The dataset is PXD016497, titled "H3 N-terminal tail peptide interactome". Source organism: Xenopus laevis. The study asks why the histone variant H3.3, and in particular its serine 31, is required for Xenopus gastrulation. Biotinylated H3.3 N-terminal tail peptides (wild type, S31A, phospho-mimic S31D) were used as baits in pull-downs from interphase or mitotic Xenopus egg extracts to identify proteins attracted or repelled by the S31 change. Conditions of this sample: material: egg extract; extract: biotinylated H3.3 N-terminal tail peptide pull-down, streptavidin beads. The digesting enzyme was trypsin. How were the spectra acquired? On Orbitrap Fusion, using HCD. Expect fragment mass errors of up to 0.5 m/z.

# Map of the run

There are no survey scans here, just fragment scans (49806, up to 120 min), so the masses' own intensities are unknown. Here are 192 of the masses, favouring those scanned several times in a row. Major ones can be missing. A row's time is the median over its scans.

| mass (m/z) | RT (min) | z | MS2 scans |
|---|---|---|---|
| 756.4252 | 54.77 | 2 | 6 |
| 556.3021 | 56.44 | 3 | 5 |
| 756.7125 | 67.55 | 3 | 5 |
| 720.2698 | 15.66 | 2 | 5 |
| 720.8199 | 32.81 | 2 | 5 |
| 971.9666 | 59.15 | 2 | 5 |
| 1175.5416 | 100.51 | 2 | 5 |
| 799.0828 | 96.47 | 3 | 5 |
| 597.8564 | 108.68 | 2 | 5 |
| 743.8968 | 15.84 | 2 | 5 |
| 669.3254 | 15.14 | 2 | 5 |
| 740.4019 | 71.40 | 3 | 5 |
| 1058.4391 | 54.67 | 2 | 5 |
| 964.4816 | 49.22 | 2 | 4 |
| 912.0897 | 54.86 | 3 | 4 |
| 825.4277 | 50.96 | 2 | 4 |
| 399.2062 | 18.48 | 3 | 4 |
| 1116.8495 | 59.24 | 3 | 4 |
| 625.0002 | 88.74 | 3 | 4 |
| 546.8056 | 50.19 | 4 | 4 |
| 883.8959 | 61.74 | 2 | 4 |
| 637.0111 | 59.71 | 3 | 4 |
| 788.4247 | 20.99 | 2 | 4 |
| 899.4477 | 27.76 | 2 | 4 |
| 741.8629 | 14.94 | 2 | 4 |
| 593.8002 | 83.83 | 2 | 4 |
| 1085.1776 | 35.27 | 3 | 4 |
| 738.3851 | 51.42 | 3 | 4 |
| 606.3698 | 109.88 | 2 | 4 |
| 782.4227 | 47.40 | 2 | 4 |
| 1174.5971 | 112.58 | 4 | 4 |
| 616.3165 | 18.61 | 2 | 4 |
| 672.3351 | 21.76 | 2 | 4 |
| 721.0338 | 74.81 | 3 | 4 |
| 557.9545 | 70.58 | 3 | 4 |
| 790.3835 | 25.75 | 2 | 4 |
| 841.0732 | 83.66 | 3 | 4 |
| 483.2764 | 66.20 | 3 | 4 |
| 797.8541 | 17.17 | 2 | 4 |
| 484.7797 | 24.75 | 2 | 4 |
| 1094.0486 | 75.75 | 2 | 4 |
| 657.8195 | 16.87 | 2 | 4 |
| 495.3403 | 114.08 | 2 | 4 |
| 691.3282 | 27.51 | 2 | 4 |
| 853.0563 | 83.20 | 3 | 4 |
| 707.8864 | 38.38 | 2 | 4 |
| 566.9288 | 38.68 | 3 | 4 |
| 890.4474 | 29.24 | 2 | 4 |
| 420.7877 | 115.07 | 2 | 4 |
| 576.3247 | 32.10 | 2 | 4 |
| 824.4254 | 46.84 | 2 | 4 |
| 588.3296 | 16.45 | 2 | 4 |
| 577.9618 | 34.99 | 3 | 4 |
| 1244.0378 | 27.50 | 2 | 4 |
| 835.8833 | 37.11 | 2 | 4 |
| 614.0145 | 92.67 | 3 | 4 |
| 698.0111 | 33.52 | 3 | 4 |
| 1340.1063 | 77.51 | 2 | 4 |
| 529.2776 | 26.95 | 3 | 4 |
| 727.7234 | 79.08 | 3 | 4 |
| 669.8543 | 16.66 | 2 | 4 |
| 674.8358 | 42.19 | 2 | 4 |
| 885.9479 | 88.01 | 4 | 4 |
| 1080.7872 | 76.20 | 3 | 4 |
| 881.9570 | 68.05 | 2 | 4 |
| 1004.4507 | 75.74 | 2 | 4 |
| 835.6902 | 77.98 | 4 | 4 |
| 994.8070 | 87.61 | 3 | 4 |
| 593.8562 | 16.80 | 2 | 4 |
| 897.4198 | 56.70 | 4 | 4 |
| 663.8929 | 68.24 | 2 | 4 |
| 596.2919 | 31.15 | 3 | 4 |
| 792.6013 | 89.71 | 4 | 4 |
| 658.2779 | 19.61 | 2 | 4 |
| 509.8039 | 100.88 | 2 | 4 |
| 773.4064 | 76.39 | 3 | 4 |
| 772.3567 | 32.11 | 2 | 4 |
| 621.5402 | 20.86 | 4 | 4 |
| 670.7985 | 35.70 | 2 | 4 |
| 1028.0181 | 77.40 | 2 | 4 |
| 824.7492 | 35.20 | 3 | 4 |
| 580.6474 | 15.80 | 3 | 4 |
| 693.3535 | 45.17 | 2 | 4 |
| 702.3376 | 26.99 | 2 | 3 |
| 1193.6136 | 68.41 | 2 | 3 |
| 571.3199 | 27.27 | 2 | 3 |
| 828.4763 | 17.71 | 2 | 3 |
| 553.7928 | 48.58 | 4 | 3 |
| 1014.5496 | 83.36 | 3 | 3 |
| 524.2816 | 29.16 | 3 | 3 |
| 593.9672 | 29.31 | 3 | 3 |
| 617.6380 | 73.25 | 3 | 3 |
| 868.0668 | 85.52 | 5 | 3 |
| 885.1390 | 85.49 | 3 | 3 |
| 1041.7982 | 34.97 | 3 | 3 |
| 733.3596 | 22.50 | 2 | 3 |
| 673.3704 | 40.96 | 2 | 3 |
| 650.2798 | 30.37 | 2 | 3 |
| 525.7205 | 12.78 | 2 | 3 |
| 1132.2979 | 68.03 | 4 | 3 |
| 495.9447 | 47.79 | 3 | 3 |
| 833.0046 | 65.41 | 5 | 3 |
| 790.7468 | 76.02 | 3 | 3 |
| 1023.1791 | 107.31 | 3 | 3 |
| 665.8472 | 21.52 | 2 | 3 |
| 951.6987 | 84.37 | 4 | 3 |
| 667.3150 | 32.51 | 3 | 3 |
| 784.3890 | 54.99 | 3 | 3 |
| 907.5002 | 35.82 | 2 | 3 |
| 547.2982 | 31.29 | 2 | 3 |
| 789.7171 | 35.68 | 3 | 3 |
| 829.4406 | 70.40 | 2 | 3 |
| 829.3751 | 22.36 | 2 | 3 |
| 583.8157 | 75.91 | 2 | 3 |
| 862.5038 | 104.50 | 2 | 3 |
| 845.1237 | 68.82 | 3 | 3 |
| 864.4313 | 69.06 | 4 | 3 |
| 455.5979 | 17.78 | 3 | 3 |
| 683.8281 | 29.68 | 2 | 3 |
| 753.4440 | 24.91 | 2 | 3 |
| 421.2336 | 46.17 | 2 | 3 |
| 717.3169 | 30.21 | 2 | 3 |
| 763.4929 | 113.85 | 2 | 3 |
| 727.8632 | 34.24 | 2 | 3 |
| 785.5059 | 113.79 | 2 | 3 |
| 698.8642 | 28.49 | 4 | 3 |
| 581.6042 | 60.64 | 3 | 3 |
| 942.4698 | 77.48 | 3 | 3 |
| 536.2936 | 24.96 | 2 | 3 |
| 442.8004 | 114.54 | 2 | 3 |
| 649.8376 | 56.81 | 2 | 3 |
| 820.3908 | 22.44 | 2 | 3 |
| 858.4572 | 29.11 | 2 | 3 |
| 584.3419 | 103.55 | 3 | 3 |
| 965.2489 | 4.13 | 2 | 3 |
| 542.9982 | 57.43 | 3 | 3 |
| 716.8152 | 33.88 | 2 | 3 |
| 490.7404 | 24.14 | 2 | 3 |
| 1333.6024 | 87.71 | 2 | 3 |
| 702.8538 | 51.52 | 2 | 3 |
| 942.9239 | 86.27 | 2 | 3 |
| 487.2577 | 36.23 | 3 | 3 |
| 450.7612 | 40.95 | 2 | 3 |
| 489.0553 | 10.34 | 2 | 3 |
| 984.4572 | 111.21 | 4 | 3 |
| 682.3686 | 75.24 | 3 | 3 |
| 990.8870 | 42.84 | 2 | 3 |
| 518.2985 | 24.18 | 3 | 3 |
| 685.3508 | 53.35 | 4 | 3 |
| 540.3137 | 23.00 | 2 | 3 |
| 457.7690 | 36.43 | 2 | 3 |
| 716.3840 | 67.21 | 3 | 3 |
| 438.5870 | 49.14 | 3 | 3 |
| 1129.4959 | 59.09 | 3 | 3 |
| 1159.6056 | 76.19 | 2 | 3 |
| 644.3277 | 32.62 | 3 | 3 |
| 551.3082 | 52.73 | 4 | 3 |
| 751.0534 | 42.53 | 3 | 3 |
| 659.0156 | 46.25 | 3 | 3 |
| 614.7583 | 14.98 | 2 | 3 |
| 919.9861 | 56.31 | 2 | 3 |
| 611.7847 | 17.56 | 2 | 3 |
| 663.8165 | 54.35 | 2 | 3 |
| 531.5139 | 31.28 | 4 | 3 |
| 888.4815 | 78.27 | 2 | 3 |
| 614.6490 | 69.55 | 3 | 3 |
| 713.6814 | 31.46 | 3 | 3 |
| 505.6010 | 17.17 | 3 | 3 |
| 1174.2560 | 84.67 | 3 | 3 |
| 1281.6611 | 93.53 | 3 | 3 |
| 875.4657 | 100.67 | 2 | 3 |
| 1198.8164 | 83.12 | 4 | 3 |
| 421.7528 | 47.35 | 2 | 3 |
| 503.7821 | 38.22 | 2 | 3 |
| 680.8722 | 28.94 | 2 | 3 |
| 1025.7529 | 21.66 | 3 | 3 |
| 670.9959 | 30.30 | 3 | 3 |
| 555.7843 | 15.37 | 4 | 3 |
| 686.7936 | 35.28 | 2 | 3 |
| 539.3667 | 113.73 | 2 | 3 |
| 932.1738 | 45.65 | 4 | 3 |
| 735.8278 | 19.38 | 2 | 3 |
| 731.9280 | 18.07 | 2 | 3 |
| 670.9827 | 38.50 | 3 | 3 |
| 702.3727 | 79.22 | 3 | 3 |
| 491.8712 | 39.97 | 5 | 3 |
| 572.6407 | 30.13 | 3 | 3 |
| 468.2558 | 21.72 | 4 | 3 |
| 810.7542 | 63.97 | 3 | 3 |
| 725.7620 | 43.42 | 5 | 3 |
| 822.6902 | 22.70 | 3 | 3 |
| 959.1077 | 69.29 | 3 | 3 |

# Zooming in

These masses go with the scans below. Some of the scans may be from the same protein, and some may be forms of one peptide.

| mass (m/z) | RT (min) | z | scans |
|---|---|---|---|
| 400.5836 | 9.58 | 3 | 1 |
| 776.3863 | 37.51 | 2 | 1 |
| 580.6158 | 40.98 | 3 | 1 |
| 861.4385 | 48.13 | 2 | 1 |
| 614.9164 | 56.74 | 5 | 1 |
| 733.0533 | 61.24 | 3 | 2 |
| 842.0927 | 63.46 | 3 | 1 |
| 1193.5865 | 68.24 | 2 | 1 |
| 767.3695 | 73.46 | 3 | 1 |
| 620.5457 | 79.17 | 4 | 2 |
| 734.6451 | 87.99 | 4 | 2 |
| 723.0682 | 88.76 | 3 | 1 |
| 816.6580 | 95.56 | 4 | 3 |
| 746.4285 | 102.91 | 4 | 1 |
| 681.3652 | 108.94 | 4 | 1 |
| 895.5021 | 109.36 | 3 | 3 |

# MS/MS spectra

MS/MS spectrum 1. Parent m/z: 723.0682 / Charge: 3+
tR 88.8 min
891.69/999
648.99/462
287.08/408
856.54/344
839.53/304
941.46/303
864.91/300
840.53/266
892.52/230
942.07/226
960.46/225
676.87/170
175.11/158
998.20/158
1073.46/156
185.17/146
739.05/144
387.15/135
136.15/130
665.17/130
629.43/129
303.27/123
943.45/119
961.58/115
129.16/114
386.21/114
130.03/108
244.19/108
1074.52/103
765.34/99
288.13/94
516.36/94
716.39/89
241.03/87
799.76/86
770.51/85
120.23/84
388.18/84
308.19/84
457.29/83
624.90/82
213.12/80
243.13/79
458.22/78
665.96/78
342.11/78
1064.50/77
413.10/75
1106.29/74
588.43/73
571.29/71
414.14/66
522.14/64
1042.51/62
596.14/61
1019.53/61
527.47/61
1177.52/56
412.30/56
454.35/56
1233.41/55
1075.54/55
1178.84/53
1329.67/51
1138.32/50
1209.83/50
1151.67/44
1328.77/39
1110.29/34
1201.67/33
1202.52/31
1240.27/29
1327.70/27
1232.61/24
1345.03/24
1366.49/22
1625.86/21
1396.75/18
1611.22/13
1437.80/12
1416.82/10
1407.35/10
Fragment ions: 175.11 (y1+) | 387.15 (y3+) | 516.36 (y4+) | 629.43 (y5+) | 839.53 (y7+) | 676.87 (y11++) | 571.29 (y15+++) | 891.69 (y16++) | 941.46 (y17++) | 287.08 (b2+) | 386.21 (b3+) | 457.29 (b4+) | 1328.77 (b12+) | 665.17 (b12++ or b18+++)
Proposed peptides:
1. [Acetyl]-MLVATAADRNKDPILEVLR: 0.99

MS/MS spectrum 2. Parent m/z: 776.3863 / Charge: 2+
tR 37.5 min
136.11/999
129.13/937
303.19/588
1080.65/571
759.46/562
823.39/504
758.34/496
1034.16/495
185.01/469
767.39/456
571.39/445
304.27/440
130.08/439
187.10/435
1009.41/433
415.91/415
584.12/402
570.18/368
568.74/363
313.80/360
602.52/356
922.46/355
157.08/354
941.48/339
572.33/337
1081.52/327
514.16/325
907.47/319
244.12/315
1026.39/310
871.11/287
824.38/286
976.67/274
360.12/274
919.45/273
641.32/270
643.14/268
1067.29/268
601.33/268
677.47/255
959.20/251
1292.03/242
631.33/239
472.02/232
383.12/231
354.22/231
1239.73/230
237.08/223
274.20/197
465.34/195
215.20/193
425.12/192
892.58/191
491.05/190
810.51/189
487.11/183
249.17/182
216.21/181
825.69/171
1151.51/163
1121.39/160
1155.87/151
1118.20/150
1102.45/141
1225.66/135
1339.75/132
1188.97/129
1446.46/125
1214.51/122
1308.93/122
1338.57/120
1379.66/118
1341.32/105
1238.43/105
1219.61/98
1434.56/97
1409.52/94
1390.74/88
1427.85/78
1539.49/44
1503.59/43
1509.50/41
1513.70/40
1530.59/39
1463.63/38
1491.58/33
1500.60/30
Fragment ions: 360.12 (y3+) | 823.39 (y7+) | 922.46 (y8+) | 1009.41 (y9+) | 1080.65 (y10+) | 1151.51 (y11+) | 1238.43 (y12+) | 185.01 (b2+) | 472.02 (b5+) | 129.13 (y1-H2O+) | 1463.63 (y14-NH3+) | 383.12 (b4-H2O+) | 157.08 (a2+) | 767.39 (p-H2O++) | 136.11 (immonium Y) | 824.38 (y7+ M+1) | 1081.52 (y10+ M+1)
Proposed peptides:
1. ALESAASVANDYNVK: 0.99

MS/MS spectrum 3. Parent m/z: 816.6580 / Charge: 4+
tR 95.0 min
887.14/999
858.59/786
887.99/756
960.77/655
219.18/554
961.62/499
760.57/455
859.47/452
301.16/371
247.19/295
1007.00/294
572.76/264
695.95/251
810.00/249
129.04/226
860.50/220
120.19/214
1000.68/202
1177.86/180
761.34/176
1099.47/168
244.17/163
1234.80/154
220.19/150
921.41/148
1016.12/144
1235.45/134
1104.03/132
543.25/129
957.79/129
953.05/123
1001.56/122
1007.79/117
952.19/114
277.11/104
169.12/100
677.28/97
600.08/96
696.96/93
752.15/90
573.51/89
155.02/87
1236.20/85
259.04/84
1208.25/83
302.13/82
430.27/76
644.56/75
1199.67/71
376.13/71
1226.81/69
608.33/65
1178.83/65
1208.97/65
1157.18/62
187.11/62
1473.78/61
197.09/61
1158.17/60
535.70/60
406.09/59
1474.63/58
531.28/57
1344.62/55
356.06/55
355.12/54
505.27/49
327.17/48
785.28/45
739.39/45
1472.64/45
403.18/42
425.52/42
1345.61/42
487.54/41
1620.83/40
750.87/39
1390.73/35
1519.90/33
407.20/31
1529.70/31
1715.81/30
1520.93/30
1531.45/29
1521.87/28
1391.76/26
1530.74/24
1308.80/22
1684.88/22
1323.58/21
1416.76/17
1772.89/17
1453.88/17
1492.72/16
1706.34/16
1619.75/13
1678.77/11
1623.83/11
Fragment ions: 244.17 (y2+) | 301.16 (y3+) | 430.27 (y4+) | 543.25 (y5+) | 644.56 (y11++) | 1390.73 (y12+) | 695.95 (y12++) | 1519.90 (y13+) | 760.57 (y13++) | 810.00 (y14++) | 1715.81 (y15+) | 858.59 (y15++) | 572.76 (y15+++) | 1772.89 (y16+) | 887.14 (y16++) | 960.77 (y17++) | 1104.03 (y20++) | 1234.80 (y22++) | 247.19 (b2+) | 376.13 (b3+) | 505.27 (b4+) | 1344.62 (b11+) | 129.04 (y1-H2O+) | 1199.67 (b10-NH3+) | 219.18 (a2+) | 120.19 (immonium F) | 1345.61 (b11+ M+1) | 1391.76 (y12+ M+1) | 1520.93 (y13+ M+1)
Proposed peptides:
1. VFEEYKDFGTQFGPVECLNTRLFLEGPK: 0.99

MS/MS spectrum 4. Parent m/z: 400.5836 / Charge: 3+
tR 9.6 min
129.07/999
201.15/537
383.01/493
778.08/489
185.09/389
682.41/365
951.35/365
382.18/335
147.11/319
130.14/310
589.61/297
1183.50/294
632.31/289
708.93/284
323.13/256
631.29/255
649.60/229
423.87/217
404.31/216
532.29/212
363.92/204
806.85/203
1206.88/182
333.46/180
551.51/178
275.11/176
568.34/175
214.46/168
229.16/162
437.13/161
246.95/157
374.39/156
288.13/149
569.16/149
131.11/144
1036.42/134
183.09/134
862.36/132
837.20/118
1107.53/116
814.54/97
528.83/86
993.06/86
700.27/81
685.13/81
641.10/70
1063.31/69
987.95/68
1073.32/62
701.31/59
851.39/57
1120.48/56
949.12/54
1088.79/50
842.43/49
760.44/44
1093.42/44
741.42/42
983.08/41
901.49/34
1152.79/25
Fragment ions: 147.11 (y1+) | 275.11 (y3+) | 404.31 (y4+) | 532.29 (y5+) | 631.29 (y6+) | 437.13 (y8++) | 129.07 (y1-H2O+) | 201.15 (y2-NH3+) | 741.42 (y7-H2O+) | 185.09 (a2+)
Proposed peptides:
1. VIDIKVKEGAK: 0.95

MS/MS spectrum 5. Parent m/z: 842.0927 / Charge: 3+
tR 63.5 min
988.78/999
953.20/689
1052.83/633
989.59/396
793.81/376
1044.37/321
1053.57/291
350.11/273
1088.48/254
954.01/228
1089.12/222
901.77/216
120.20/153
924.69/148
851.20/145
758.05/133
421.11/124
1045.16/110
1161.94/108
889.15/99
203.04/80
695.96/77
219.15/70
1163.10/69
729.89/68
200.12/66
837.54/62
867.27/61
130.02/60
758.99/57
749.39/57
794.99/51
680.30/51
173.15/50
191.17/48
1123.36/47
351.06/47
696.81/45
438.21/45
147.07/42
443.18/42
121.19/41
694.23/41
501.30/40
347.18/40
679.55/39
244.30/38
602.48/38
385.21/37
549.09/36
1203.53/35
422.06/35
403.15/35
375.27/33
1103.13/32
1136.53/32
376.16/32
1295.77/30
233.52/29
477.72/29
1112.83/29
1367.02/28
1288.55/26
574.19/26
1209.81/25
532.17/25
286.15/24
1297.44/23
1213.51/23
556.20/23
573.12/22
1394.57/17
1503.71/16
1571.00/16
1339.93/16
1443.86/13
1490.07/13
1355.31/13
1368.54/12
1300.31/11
Fragment ions: 147.07 (y1+) | 501.30 (y4+) | 758.05 (y14++) | 851.20 (y16++) | 901.77 (y17++) | 953.20 (y18++) | 988.78 (y19++) | 1052.83 (y20++) | 1088.48 (y21++) | 1161.94 (y22++) | 203.04 (b2+) | 350.11 (b3+) | 421.11 (b4+) | 549.09 (b5+) | 130.02 (y1-NH3+) | 286.15 (y2-NH3+) | 385.21 (y3-NH3+) | 924.69 (y9-H2O+) | 403.15 (b4-H2O+) | 532.17 (b5-NH3+) | 793.81 (y15++ or b23+++) | 120.20 (immonium F) | 351.06 (b3+ M+1) | 422.06 (b4+ M+1)
Proposed peptides:
1. SDFAQACTDAGVRFIGPSAEVVRK: 0.99

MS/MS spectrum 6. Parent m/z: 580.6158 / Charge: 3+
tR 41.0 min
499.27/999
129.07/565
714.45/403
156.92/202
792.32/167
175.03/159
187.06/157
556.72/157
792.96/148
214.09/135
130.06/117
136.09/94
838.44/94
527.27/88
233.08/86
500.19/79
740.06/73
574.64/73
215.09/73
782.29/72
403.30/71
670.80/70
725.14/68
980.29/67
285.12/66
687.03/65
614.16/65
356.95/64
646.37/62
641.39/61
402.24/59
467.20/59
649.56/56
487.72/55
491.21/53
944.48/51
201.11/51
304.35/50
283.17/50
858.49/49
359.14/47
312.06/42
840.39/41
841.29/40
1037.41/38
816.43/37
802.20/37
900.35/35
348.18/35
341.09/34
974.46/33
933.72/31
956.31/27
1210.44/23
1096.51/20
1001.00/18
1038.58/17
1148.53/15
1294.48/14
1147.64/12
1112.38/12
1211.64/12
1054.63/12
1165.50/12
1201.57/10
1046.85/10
Fragment ions: 175.03 (y1+) | 900.35 (y6+) | 499.27 (y7++) | 1112.38 (y8+) | 556.72 (y8++) | 614.16 (y9++) | 670.80 (y10++) | 714.45 (y11++) | 792.32 (y13++) | 214.09 (b3+) | 840.39 (b9+) | 1210.44 (y9-NH3+) | 129.07 (a2+) | 156.92 (b2+ or y1-H2O+) | 136.09 (immonium Y) | 1211.64 (y9-NH3+ M+1)
Proposed peptides:
1. GVGVSLDDPYENYRR: 0.99

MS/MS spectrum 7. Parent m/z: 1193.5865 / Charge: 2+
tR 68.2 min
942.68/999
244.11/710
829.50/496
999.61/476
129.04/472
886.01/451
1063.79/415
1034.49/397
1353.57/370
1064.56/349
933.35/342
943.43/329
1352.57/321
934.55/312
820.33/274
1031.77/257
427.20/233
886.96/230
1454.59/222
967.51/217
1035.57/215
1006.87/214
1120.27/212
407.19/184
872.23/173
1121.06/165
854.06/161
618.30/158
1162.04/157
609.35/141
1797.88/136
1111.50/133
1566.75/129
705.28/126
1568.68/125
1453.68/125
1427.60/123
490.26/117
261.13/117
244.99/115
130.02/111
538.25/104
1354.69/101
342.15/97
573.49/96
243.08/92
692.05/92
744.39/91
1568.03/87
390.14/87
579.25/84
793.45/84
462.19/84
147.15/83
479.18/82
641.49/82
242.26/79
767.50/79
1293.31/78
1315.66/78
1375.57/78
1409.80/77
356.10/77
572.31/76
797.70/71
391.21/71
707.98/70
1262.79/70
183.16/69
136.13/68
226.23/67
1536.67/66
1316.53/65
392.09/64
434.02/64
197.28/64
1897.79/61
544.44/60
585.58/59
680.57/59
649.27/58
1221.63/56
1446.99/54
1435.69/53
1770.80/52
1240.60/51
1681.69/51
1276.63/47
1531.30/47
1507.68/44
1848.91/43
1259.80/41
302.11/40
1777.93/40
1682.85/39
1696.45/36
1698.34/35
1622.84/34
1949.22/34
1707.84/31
Fragment ions: 147.15 (y1+) | 244.11 (y2+) | 407.19 (y3+) | 538.25 (y4+) | 609.35 (y5+) | 767.50 (y7+) | 1352.57 (y12+) | 1453.68 (y13+) | 1566.75 (y14+) | 1681.69 (y15+) | 242.26 (b2+) | 427.20 (b4+) | 705.28 (b6+) | 820.33 (b7+) | 933.35 (b8+) | 1034.49 (b9+) | 1375.57 (b12+) | 854.06 (b15++) | 1777.93 (b16+) | 1848.91 (b17+) | 129.04 (y1-H2O+) | 226.23 (y2-H2O+) | 390.14 (y3-NH3+) | 1435.69 (y13-H2O+) | 572.31 (b5-H2O+) | 136.13 (immonium Y) | 1035.57 (b9+ M+1) | 1682.85 (y15+ M+1)
Proposed peptides:
1. LKGKYDDITPEDIMSAAMYPK: 0.99

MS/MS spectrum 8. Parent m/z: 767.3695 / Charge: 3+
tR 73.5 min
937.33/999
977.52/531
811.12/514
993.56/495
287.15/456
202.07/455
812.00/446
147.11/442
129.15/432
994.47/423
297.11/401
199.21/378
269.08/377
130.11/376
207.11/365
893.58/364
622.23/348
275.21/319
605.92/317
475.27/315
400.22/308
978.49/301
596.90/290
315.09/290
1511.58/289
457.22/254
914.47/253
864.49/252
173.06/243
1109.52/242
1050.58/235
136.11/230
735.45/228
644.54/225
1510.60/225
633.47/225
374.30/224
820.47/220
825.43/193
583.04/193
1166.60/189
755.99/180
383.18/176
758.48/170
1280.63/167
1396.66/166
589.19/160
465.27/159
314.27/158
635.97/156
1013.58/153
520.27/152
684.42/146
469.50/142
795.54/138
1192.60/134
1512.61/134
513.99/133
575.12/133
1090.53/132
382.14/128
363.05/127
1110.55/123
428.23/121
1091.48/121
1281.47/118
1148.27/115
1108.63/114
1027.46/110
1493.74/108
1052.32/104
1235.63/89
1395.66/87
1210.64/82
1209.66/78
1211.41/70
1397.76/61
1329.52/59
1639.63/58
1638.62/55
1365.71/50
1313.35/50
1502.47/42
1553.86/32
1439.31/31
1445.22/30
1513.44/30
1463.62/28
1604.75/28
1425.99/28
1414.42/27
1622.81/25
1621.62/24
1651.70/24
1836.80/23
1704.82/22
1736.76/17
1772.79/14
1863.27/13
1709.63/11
Fragment ions: 147.11 (y1+) | 275.21 (y2+) | 374.30 (y3+) | 475.27 (y4+) | 622.23 (y5+) | 735.45 (y6+) | 864.49 (y7+) | 993.56 (y8+) | 1050.58 (y9+) | 1280.63 (y11+) | 1395.66 (y12+) | 1510.60 (y13+) | 755.99 (y13++) | 1638.62 (y14+) | 893.58 (y15++) | 937.33 (y16++) | 202.07 (b3+) | 315.09 (b4+) | 428.23 (b5+) | 1013.58 (b19++) | 129.15 (y1-H2O+) | 457.22 (y4-H2O+) | 297.11 (b4-H2O+) | 287.15 (a4+) | 400.22 (a5+) | 1281.47 (y11+ M+1) | 1639.63 (y14+ M+1)
Proposed peptides:
1. GGSLLSFQDDDDGEEIFTVKK: 0.99

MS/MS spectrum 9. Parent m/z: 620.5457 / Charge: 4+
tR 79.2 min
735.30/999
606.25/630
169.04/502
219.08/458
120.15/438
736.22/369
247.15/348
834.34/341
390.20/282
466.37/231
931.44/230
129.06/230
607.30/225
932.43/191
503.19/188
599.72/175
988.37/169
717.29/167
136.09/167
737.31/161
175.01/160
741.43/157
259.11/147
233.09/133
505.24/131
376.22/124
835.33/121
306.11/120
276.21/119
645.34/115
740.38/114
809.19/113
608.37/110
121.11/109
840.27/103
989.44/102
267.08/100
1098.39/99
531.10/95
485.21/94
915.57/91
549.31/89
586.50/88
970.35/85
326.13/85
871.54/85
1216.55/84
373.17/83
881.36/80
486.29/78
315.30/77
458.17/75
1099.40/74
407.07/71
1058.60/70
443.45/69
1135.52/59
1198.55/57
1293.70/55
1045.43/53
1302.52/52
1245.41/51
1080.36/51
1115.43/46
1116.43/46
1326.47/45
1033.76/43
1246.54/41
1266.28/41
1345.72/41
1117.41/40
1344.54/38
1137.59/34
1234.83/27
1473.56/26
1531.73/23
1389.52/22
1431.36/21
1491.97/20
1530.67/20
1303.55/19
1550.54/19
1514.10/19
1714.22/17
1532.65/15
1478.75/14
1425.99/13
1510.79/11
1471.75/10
Relative to scan 3, the neutral mass is about 784.45 Da lighter. Shared peaks include that scan's b2+, b3+, b4+ and b11+. Shifted by that mass, divided by the ion's charge: that scan's y12+ to 606.25 (y5+ here), y13+ to 735.30 (y6+ here), y15+ to 931.44 (y8+ here), y15++ to 466.37 (y8++ here), y16+ to 988.37 (y9+ here).
Fragment ions: 175.01 (y1+) | 276.21 (y2+) | 390.20 (y3+) | 503.19 (y4+) | 606.25 (y5+) | 735.30 (y6+) | 834.34 (y7+) | 931.44 (y8+) | 466.37 (y8++) | 988.37 (y9+) | 1135.52 (y10+) | 247.15 (b2+) | 376.22 (b3+) | 505.24 (b4+) | 1058.60 (b8+) | 1115.43 (b9+) | 1216.55 (b10+) | 1344.54 (b11+) | 1045.43 (b18++) | 259.11 (y2-NH3+) | 373.17 (y3-NH3+) | 485.21 (y4-H2O+) | 717.29 (y6-H2O+) | 970.35 (y9-H2O+) | 1098.39 (b9-NH3+) | 1198.55 (b10-H2O+) | 599.72 (b10-H2O++) | 1326.47 (b11-H2O+) | 1473.56 (b12-H2O+) | 1530.67 (b13-H2O+) | 219.08 (a2+) | 120.15 (immonium F) | 136.09 (immonium Y) | 607.30 (y5+ M+1) | 736.22 (y6+ M+1) | 835.33 (y7+ M+1) | 989.44 (y9+ M+1) | 1099.40 (b9-NH3+ M+1)
Proposed peptides:
1. VFEEYKDFGTQFGPVECLNTR: 0.99

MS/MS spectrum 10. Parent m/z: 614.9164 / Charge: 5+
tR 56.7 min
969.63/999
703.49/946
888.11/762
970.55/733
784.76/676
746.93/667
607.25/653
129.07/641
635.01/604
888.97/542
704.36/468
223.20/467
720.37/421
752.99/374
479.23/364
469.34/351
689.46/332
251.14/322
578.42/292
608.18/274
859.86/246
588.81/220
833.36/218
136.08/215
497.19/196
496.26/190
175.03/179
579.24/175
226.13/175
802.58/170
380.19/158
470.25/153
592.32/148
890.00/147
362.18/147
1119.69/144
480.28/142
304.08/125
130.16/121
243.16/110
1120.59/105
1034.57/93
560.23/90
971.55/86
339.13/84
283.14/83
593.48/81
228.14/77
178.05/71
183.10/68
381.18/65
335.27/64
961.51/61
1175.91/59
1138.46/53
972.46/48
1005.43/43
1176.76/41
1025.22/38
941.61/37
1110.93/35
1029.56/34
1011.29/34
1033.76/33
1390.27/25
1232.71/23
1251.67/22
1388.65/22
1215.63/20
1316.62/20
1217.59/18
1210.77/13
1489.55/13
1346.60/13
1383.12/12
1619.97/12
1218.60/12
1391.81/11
Fragment ions: 175.03 (y1+) | 592.32 (y5+) | 497.19 (y8++) | 578.42 (y9++) | 635.01 (y10++) | 703.49 (y11++) | 752.99 (y12++) | 802.58 (y13++) | 859.86 (y14++) | 888.11 (y15++) | 969.63 (y16++) | 1033.76 (y17++) | 689.46 (y17+++) | 1119.69 (y19++) | 746.93 (y19+++) | 1175.91 (y20++) | 784.76 (y20+++) | 1232.71 (y21++) | 251.14 (b2+) | 380.19 (b3+) | 479.23 (b4+) | 607.25 (b5+) | 304.08 (b5++) | 720.37 (b6+) | 1005.43 (b9+) | 1138.46 (y9-NH3+) | 1251.67 (y10-NH3+) | 1388.65 (y11-NH3+) | 362.18 (b3-H2O+) | 223.20 (a2+) | 833.36 (b7+ or b15++) | 136.08 (immonium Y) | 480.28 (b4+ M+1) | 608.18 (b5+ M+1)
Proposed peptides:
1. HIEVQILGDKYGNVVHLYERDCSVQR: 0.99

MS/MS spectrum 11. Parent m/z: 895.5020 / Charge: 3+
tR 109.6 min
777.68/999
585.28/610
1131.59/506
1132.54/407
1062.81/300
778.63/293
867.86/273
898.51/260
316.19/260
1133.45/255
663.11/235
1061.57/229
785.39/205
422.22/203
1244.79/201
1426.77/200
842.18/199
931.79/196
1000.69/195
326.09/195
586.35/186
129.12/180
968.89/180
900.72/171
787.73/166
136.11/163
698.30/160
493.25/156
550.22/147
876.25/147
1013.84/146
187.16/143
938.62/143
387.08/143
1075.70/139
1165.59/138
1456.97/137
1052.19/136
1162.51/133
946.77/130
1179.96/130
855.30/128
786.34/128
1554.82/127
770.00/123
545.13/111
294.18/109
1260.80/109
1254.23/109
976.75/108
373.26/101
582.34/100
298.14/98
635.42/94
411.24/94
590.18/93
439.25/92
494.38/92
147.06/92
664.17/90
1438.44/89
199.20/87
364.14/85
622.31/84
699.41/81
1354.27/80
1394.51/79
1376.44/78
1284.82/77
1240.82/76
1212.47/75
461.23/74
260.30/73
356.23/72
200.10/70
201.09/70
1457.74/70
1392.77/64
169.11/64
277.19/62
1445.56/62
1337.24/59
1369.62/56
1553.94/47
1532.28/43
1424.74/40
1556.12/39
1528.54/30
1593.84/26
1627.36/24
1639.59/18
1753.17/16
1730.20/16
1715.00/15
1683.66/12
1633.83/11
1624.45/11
Fragment ions: 147.06 (y1+) | 260.30 (y2+) | 373.26 (y3+) | 585.28 (y5+) | 698.30 (y6+) | 785.39 (y7+) | 898.51 (y8+) | 1061.57 (y9+) | 1553.94 (y14+) | 777.68 (y14++) | 316.19 (b3+) | 387.08 (b4+) | 550.22 (b5+) | 1131.59 (b11+) | 1424.74 (b14+) | 129.12 (y1-H2O+) | 356.23 (y3-NH3+) | 1240.82 (y23-H2O++) | 169.11 (b2-H2O+) | 298.14 (b3-H2O+) | 187.16 (y3++ or b2+) | 663.11 (b6+ or b13++) | 1260.80 (y11+ or b24-H2O++) | 136.11 (immonium Y) | 586.35 (y5+ M+1) | 699.41 (y6+ M+1) | 786.34 (y7+ M+1)
Proposed peptides:
1. ADEAYLIGKGLPPVQAYLSIPDIIK: 0.99

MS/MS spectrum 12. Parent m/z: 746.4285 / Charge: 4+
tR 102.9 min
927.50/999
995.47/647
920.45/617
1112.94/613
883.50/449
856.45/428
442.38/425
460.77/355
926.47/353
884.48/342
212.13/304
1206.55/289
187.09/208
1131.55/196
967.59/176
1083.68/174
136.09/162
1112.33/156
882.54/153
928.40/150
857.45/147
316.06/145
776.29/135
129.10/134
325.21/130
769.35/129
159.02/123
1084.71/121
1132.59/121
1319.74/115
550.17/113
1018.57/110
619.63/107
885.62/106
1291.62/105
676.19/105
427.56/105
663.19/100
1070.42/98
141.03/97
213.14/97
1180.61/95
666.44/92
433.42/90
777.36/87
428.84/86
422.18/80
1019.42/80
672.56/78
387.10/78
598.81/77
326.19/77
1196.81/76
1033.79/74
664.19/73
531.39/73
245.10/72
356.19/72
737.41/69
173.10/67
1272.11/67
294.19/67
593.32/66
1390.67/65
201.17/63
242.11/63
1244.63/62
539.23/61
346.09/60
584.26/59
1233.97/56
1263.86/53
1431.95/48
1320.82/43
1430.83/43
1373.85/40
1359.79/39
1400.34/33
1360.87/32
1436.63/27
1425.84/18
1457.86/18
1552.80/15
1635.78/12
Against scan 11, this peptide measures about 298.20 Da heavier. The peaks in common include that scan's b3+, b4+, b5+ and b11+. Moved by the same mass, divided by the ion's charge: that scan's y5+ to 883.50 (y8+ here), y7+ to 1083.68 (y10+ here), y8+ to 1196.81 (y11+ here), y9+ to 1359.79 (y12+ here), y14++ to 926.47 (y17++ here).
Fragment ions: 883.50 (y8+) | 442.38 (y8++) | 1083.68 (y10+) | 1196.81 (y11+) | 598.81 (y11++) | 1359.79 (y12+) | 1430.83 (y13+) | 926.47 (y17++) | 187.09 (b2+) | 316.06 (b3+) | 387.10 (b4+) | 550.17 (b5+) | 663.19 (b6+) | 776.29 (b7+) | 1018.57 (b10+) | 1131.55 (b11+) | 1552.80 (b15+) | 129.10 (y1-H2O+) | 201.17 (y2-NH3+) | 769.35 (y7-NH3+) | 159.02 (a2+ or y3++) | 136.09 (immonium Y) | 777.36 (b7+ M+1) | 1019.42 (b10+ M+1) | 1084.71 (y10+ M+1) | 1132.59 (b11+ M+1) | 1360.87 (y12+ M+1) | 1431.95 (y13+ M+1)
Proposed peptides:
1. ADEAYLIGKGLPPVQAYLSIPDIIKVAK: 0.99

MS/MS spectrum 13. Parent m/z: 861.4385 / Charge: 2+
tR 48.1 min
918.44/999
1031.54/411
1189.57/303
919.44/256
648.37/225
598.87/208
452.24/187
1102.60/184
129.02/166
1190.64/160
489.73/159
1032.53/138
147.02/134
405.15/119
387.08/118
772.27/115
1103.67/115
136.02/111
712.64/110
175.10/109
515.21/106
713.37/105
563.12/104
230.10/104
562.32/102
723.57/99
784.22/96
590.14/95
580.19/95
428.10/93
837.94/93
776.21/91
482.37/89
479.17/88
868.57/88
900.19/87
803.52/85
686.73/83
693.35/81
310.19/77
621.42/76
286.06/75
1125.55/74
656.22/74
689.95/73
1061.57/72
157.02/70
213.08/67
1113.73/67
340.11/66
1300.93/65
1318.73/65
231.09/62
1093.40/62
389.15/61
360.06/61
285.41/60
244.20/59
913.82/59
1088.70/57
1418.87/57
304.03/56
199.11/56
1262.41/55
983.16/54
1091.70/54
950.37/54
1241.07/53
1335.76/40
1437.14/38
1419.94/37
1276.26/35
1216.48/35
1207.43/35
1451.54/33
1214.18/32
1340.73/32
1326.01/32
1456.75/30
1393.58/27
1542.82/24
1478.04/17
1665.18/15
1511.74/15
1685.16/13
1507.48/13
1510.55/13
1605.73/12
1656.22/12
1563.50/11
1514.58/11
Fragment ions: 310.19 (y2+) | 452.24 (y4+) | 580.19 (y5+) | 693.35 (y6+) | 918.44 (y9+) | 1031.54 (y10+) | 1102.60 (y11+) | 1189.57 (y12+) | 1418.87 (y14+) | 175.10 (b2+) | 304.03 (b3+) | 405.15 (b4+) | 129.02 (y1-H2O+) | 562.32 (y5-H2O+) | 157.02 (b2-H2O+) | 286.06 (b3-H2O+) | 387.08 (b4-H2O+) | 515.21 (b5-H2O+) | 1125.55 (b12-NH3+) | 147.02 (a2+ or y1+) | 136.02 (immonium Y) | 919.44 (y9+ M+1) | 1032.53 (y10+ M+1) | 1103.67 (y11+ M+1) | 1190.64 (y12+ M+1) | 1419.94 (y14+ M+1)
Proposed peptides:
1. SSETQSALGPALQAAYK: 0.99

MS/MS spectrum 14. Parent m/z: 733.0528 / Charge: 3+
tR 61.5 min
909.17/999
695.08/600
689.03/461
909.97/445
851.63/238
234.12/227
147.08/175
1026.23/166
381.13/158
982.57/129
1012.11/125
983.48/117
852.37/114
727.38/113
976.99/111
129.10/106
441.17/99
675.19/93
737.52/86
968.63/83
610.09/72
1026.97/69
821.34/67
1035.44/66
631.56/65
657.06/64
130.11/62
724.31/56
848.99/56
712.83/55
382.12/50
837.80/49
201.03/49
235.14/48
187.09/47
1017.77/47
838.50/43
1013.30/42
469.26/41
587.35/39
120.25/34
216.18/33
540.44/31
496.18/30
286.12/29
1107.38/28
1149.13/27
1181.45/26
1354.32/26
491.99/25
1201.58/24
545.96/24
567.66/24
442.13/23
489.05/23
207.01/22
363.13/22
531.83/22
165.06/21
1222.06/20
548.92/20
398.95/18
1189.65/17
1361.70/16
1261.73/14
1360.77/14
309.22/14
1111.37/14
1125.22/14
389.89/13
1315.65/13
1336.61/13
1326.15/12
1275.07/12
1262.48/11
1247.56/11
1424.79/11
Fragment ions: 147.08 (y1+) | 234.12 (y2+) | 381.13 (y3+) | 496.18 (y4+) | 821.34 (y7+) | 1035.44 (y9+) | 695.08 (y19+++) | 469.26 (b8++) | 689.03 (b13++) | 851.63 (b16++) | 909.17 (b17++) | 982.57 (b18++) | 1026.23 (b19++) | 129.10 (y1-H2O+) | 216.18 (y2-H2O+) | 201.03 (a2+) | 737.52 (y14++ or b14++) | 727.38 (p-H2O+++) | 382.12 (y3+ M+1)
Proposed peptides:
1. DLPRIEGRPGATLPPMDFSK: 0.99

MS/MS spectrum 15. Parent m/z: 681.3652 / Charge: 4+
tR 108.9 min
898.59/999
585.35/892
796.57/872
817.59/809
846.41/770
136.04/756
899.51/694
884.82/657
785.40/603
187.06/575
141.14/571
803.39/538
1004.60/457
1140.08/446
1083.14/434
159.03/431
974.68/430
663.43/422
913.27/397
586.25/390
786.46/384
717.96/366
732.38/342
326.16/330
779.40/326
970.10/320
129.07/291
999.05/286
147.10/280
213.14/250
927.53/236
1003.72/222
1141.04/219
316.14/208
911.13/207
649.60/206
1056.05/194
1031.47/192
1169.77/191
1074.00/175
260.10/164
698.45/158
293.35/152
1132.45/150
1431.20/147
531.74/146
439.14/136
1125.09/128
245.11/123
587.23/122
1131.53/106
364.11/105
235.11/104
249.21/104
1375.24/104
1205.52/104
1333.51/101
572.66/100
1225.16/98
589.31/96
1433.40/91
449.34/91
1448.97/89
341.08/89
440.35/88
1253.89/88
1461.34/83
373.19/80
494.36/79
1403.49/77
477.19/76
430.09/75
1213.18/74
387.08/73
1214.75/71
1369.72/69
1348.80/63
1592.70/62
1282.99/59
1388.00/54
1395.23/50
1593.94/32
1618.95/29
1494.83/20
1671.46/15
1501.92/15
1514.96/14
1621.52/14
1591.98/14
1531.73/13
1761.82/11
Fragment ions: no assignments
Proposed peptides: no reliable match

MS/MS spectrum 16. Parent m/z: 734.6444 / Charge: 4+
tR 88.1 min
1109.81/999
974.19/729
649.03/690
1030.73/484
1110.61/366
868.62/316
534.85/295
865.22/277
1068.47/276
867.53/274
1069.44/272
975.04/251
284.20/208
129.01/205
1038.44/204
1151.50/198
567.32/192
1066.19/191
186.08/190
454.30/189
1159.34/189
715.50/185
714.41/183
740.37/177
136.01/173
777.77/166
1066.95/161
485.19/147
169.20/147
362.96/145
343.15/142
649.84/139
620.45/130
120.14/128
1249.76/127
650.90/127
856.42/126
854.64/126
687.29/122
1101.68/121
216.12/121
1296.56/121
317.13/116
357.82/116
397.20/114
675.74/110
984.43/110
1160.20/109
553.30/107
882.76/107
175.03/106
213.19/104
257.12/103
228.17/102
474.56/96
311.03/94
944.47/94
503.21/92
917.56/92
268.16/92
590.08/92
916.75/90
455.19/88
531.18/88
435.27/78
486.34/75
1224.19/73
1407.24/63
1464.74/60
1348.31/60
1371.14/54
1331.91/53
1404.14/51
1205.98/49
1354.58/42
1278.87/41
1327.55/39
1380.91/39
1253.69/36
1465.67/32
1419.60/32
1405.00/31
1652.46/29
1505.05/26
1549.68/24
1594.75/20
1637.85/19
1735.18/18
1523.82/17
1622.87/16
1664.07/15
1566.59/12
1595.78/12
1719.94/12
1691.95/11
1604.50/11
Fragment ions: 175.03 (y1+) | 317.13 (y3+) | 454.30 (y4+) | 567.32 (y5+) | 284.20 (y5++) | 714.41 (y6+) | 357.82 (y6++) | 856.42 (y8+) | 1068.47 (y10+) | 534.85 (y10++) | 1464.74 (y14+) | 867.53 (y16++) | 974.19 (y18++) | 1030.73 (y19++) | 1066.19 (y20++) | 1109.81 (y21++) | 740.37 (y21+++) | 1159.34 (y22++) | 1404.14 (y27++) | 129.01 (b2+) | 216.12 (b3+) | 228.17 (y2-H2O+) | 531.18 (b6-NH3+) | 120.14 (immonium F) | 1465.67 (y14+ M+1)
Proposed peptides:
1. AGSFANAVSALNVLRPGEIPDAAFIHAAR: 0.99

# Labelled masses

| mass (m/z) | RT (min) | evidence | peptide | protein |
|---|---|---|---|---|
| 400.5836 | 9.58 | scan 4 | VIDIKVKEGAK | a variant or close relative of Pyruvate carboxylase (A0A1L8GCZ4) |
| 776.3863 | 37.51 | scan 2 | ALESAASVANDYNVK | a variant or close relative of paxbp1.S |
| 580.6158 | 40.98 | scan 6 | GVGVSLDDPYENYRR | cherp.L |
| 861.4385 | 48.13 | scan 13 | SSETQSALGPALQAAYK | sec24a.L |
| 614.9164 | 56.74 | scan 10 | HIEVQILGDKYGNVVHLYERDCSVQR | a variant or close relative of Pyruvate carboxylase (A0A1L8GCZ4) |
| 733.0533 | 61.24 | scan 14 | DLPRIEGRPGATLPPMDFSK | a variant or close relative of Pyruvate carboxylase (A0A1L8GCZ4) |
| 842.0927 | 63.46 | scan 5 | SDFAQACTDAGVRFIGPSAEVVRK | a variant or close relative of Pyruvate carboxylase (A0A1L8GCZ4) |
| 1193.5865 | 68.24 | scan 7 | LKGKYDDITPEDIMSAAMYPK | a variant or close relative of Pyruvate carboxylase (A0A1L8GCZ4) |
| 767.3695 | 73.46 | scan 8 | GGSLLSFQDDDDGEEIFTVKK | paxbp1.S |
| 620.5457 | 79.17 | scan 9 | VFEEYKDFGTQFGPVECLNTR | a variant or close relative of Pyruvate carboxylase (A0A1L8GCZ4) |
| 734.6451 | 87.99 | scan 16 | AGSFANAVSALNVLRPGEIPDAAFIHAAR | paxbp1.S |
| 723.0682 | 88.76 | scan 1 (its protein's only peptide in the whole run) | [Acetyl]-MLVATAADRNKDPILEVLR | mettl26 (rests on one peptide) |
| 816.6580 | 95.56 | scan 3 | VFEEYKDFGTQFGPVECLNTRLFLEGPK | a variant or close relative of Pyruvate carboxylase (A0A1L8GCZ4) |
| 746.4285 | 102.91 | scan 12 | ADEAYLIGKGLPPVQAYLSIPDIIKVAK | a variant or close relative of Pyruvate carboxylase (A0A1L8GCZ4) |
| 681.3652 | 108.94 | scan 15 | unknown | - |
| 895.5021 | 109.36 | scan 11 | ADEAYLIGKGLPPVQAYLSIPDIIK | a variant or close relative of Pyruvate carboxylase (A0A1L8GCZ4) |

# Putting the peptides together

- Scans 2, 8 and 16: 3 peptides of GCF C-terminal domain-containing protein (paxbp1.S, A0A974HVA7) or of its close relatives.
- Scans 3, 4, 5, 7, 9, 10, 11, 12 and 14: 9 peptides of Pyruvate carboxylase (LOC108715122, A0A1L8GCZ4) or of its close relatives.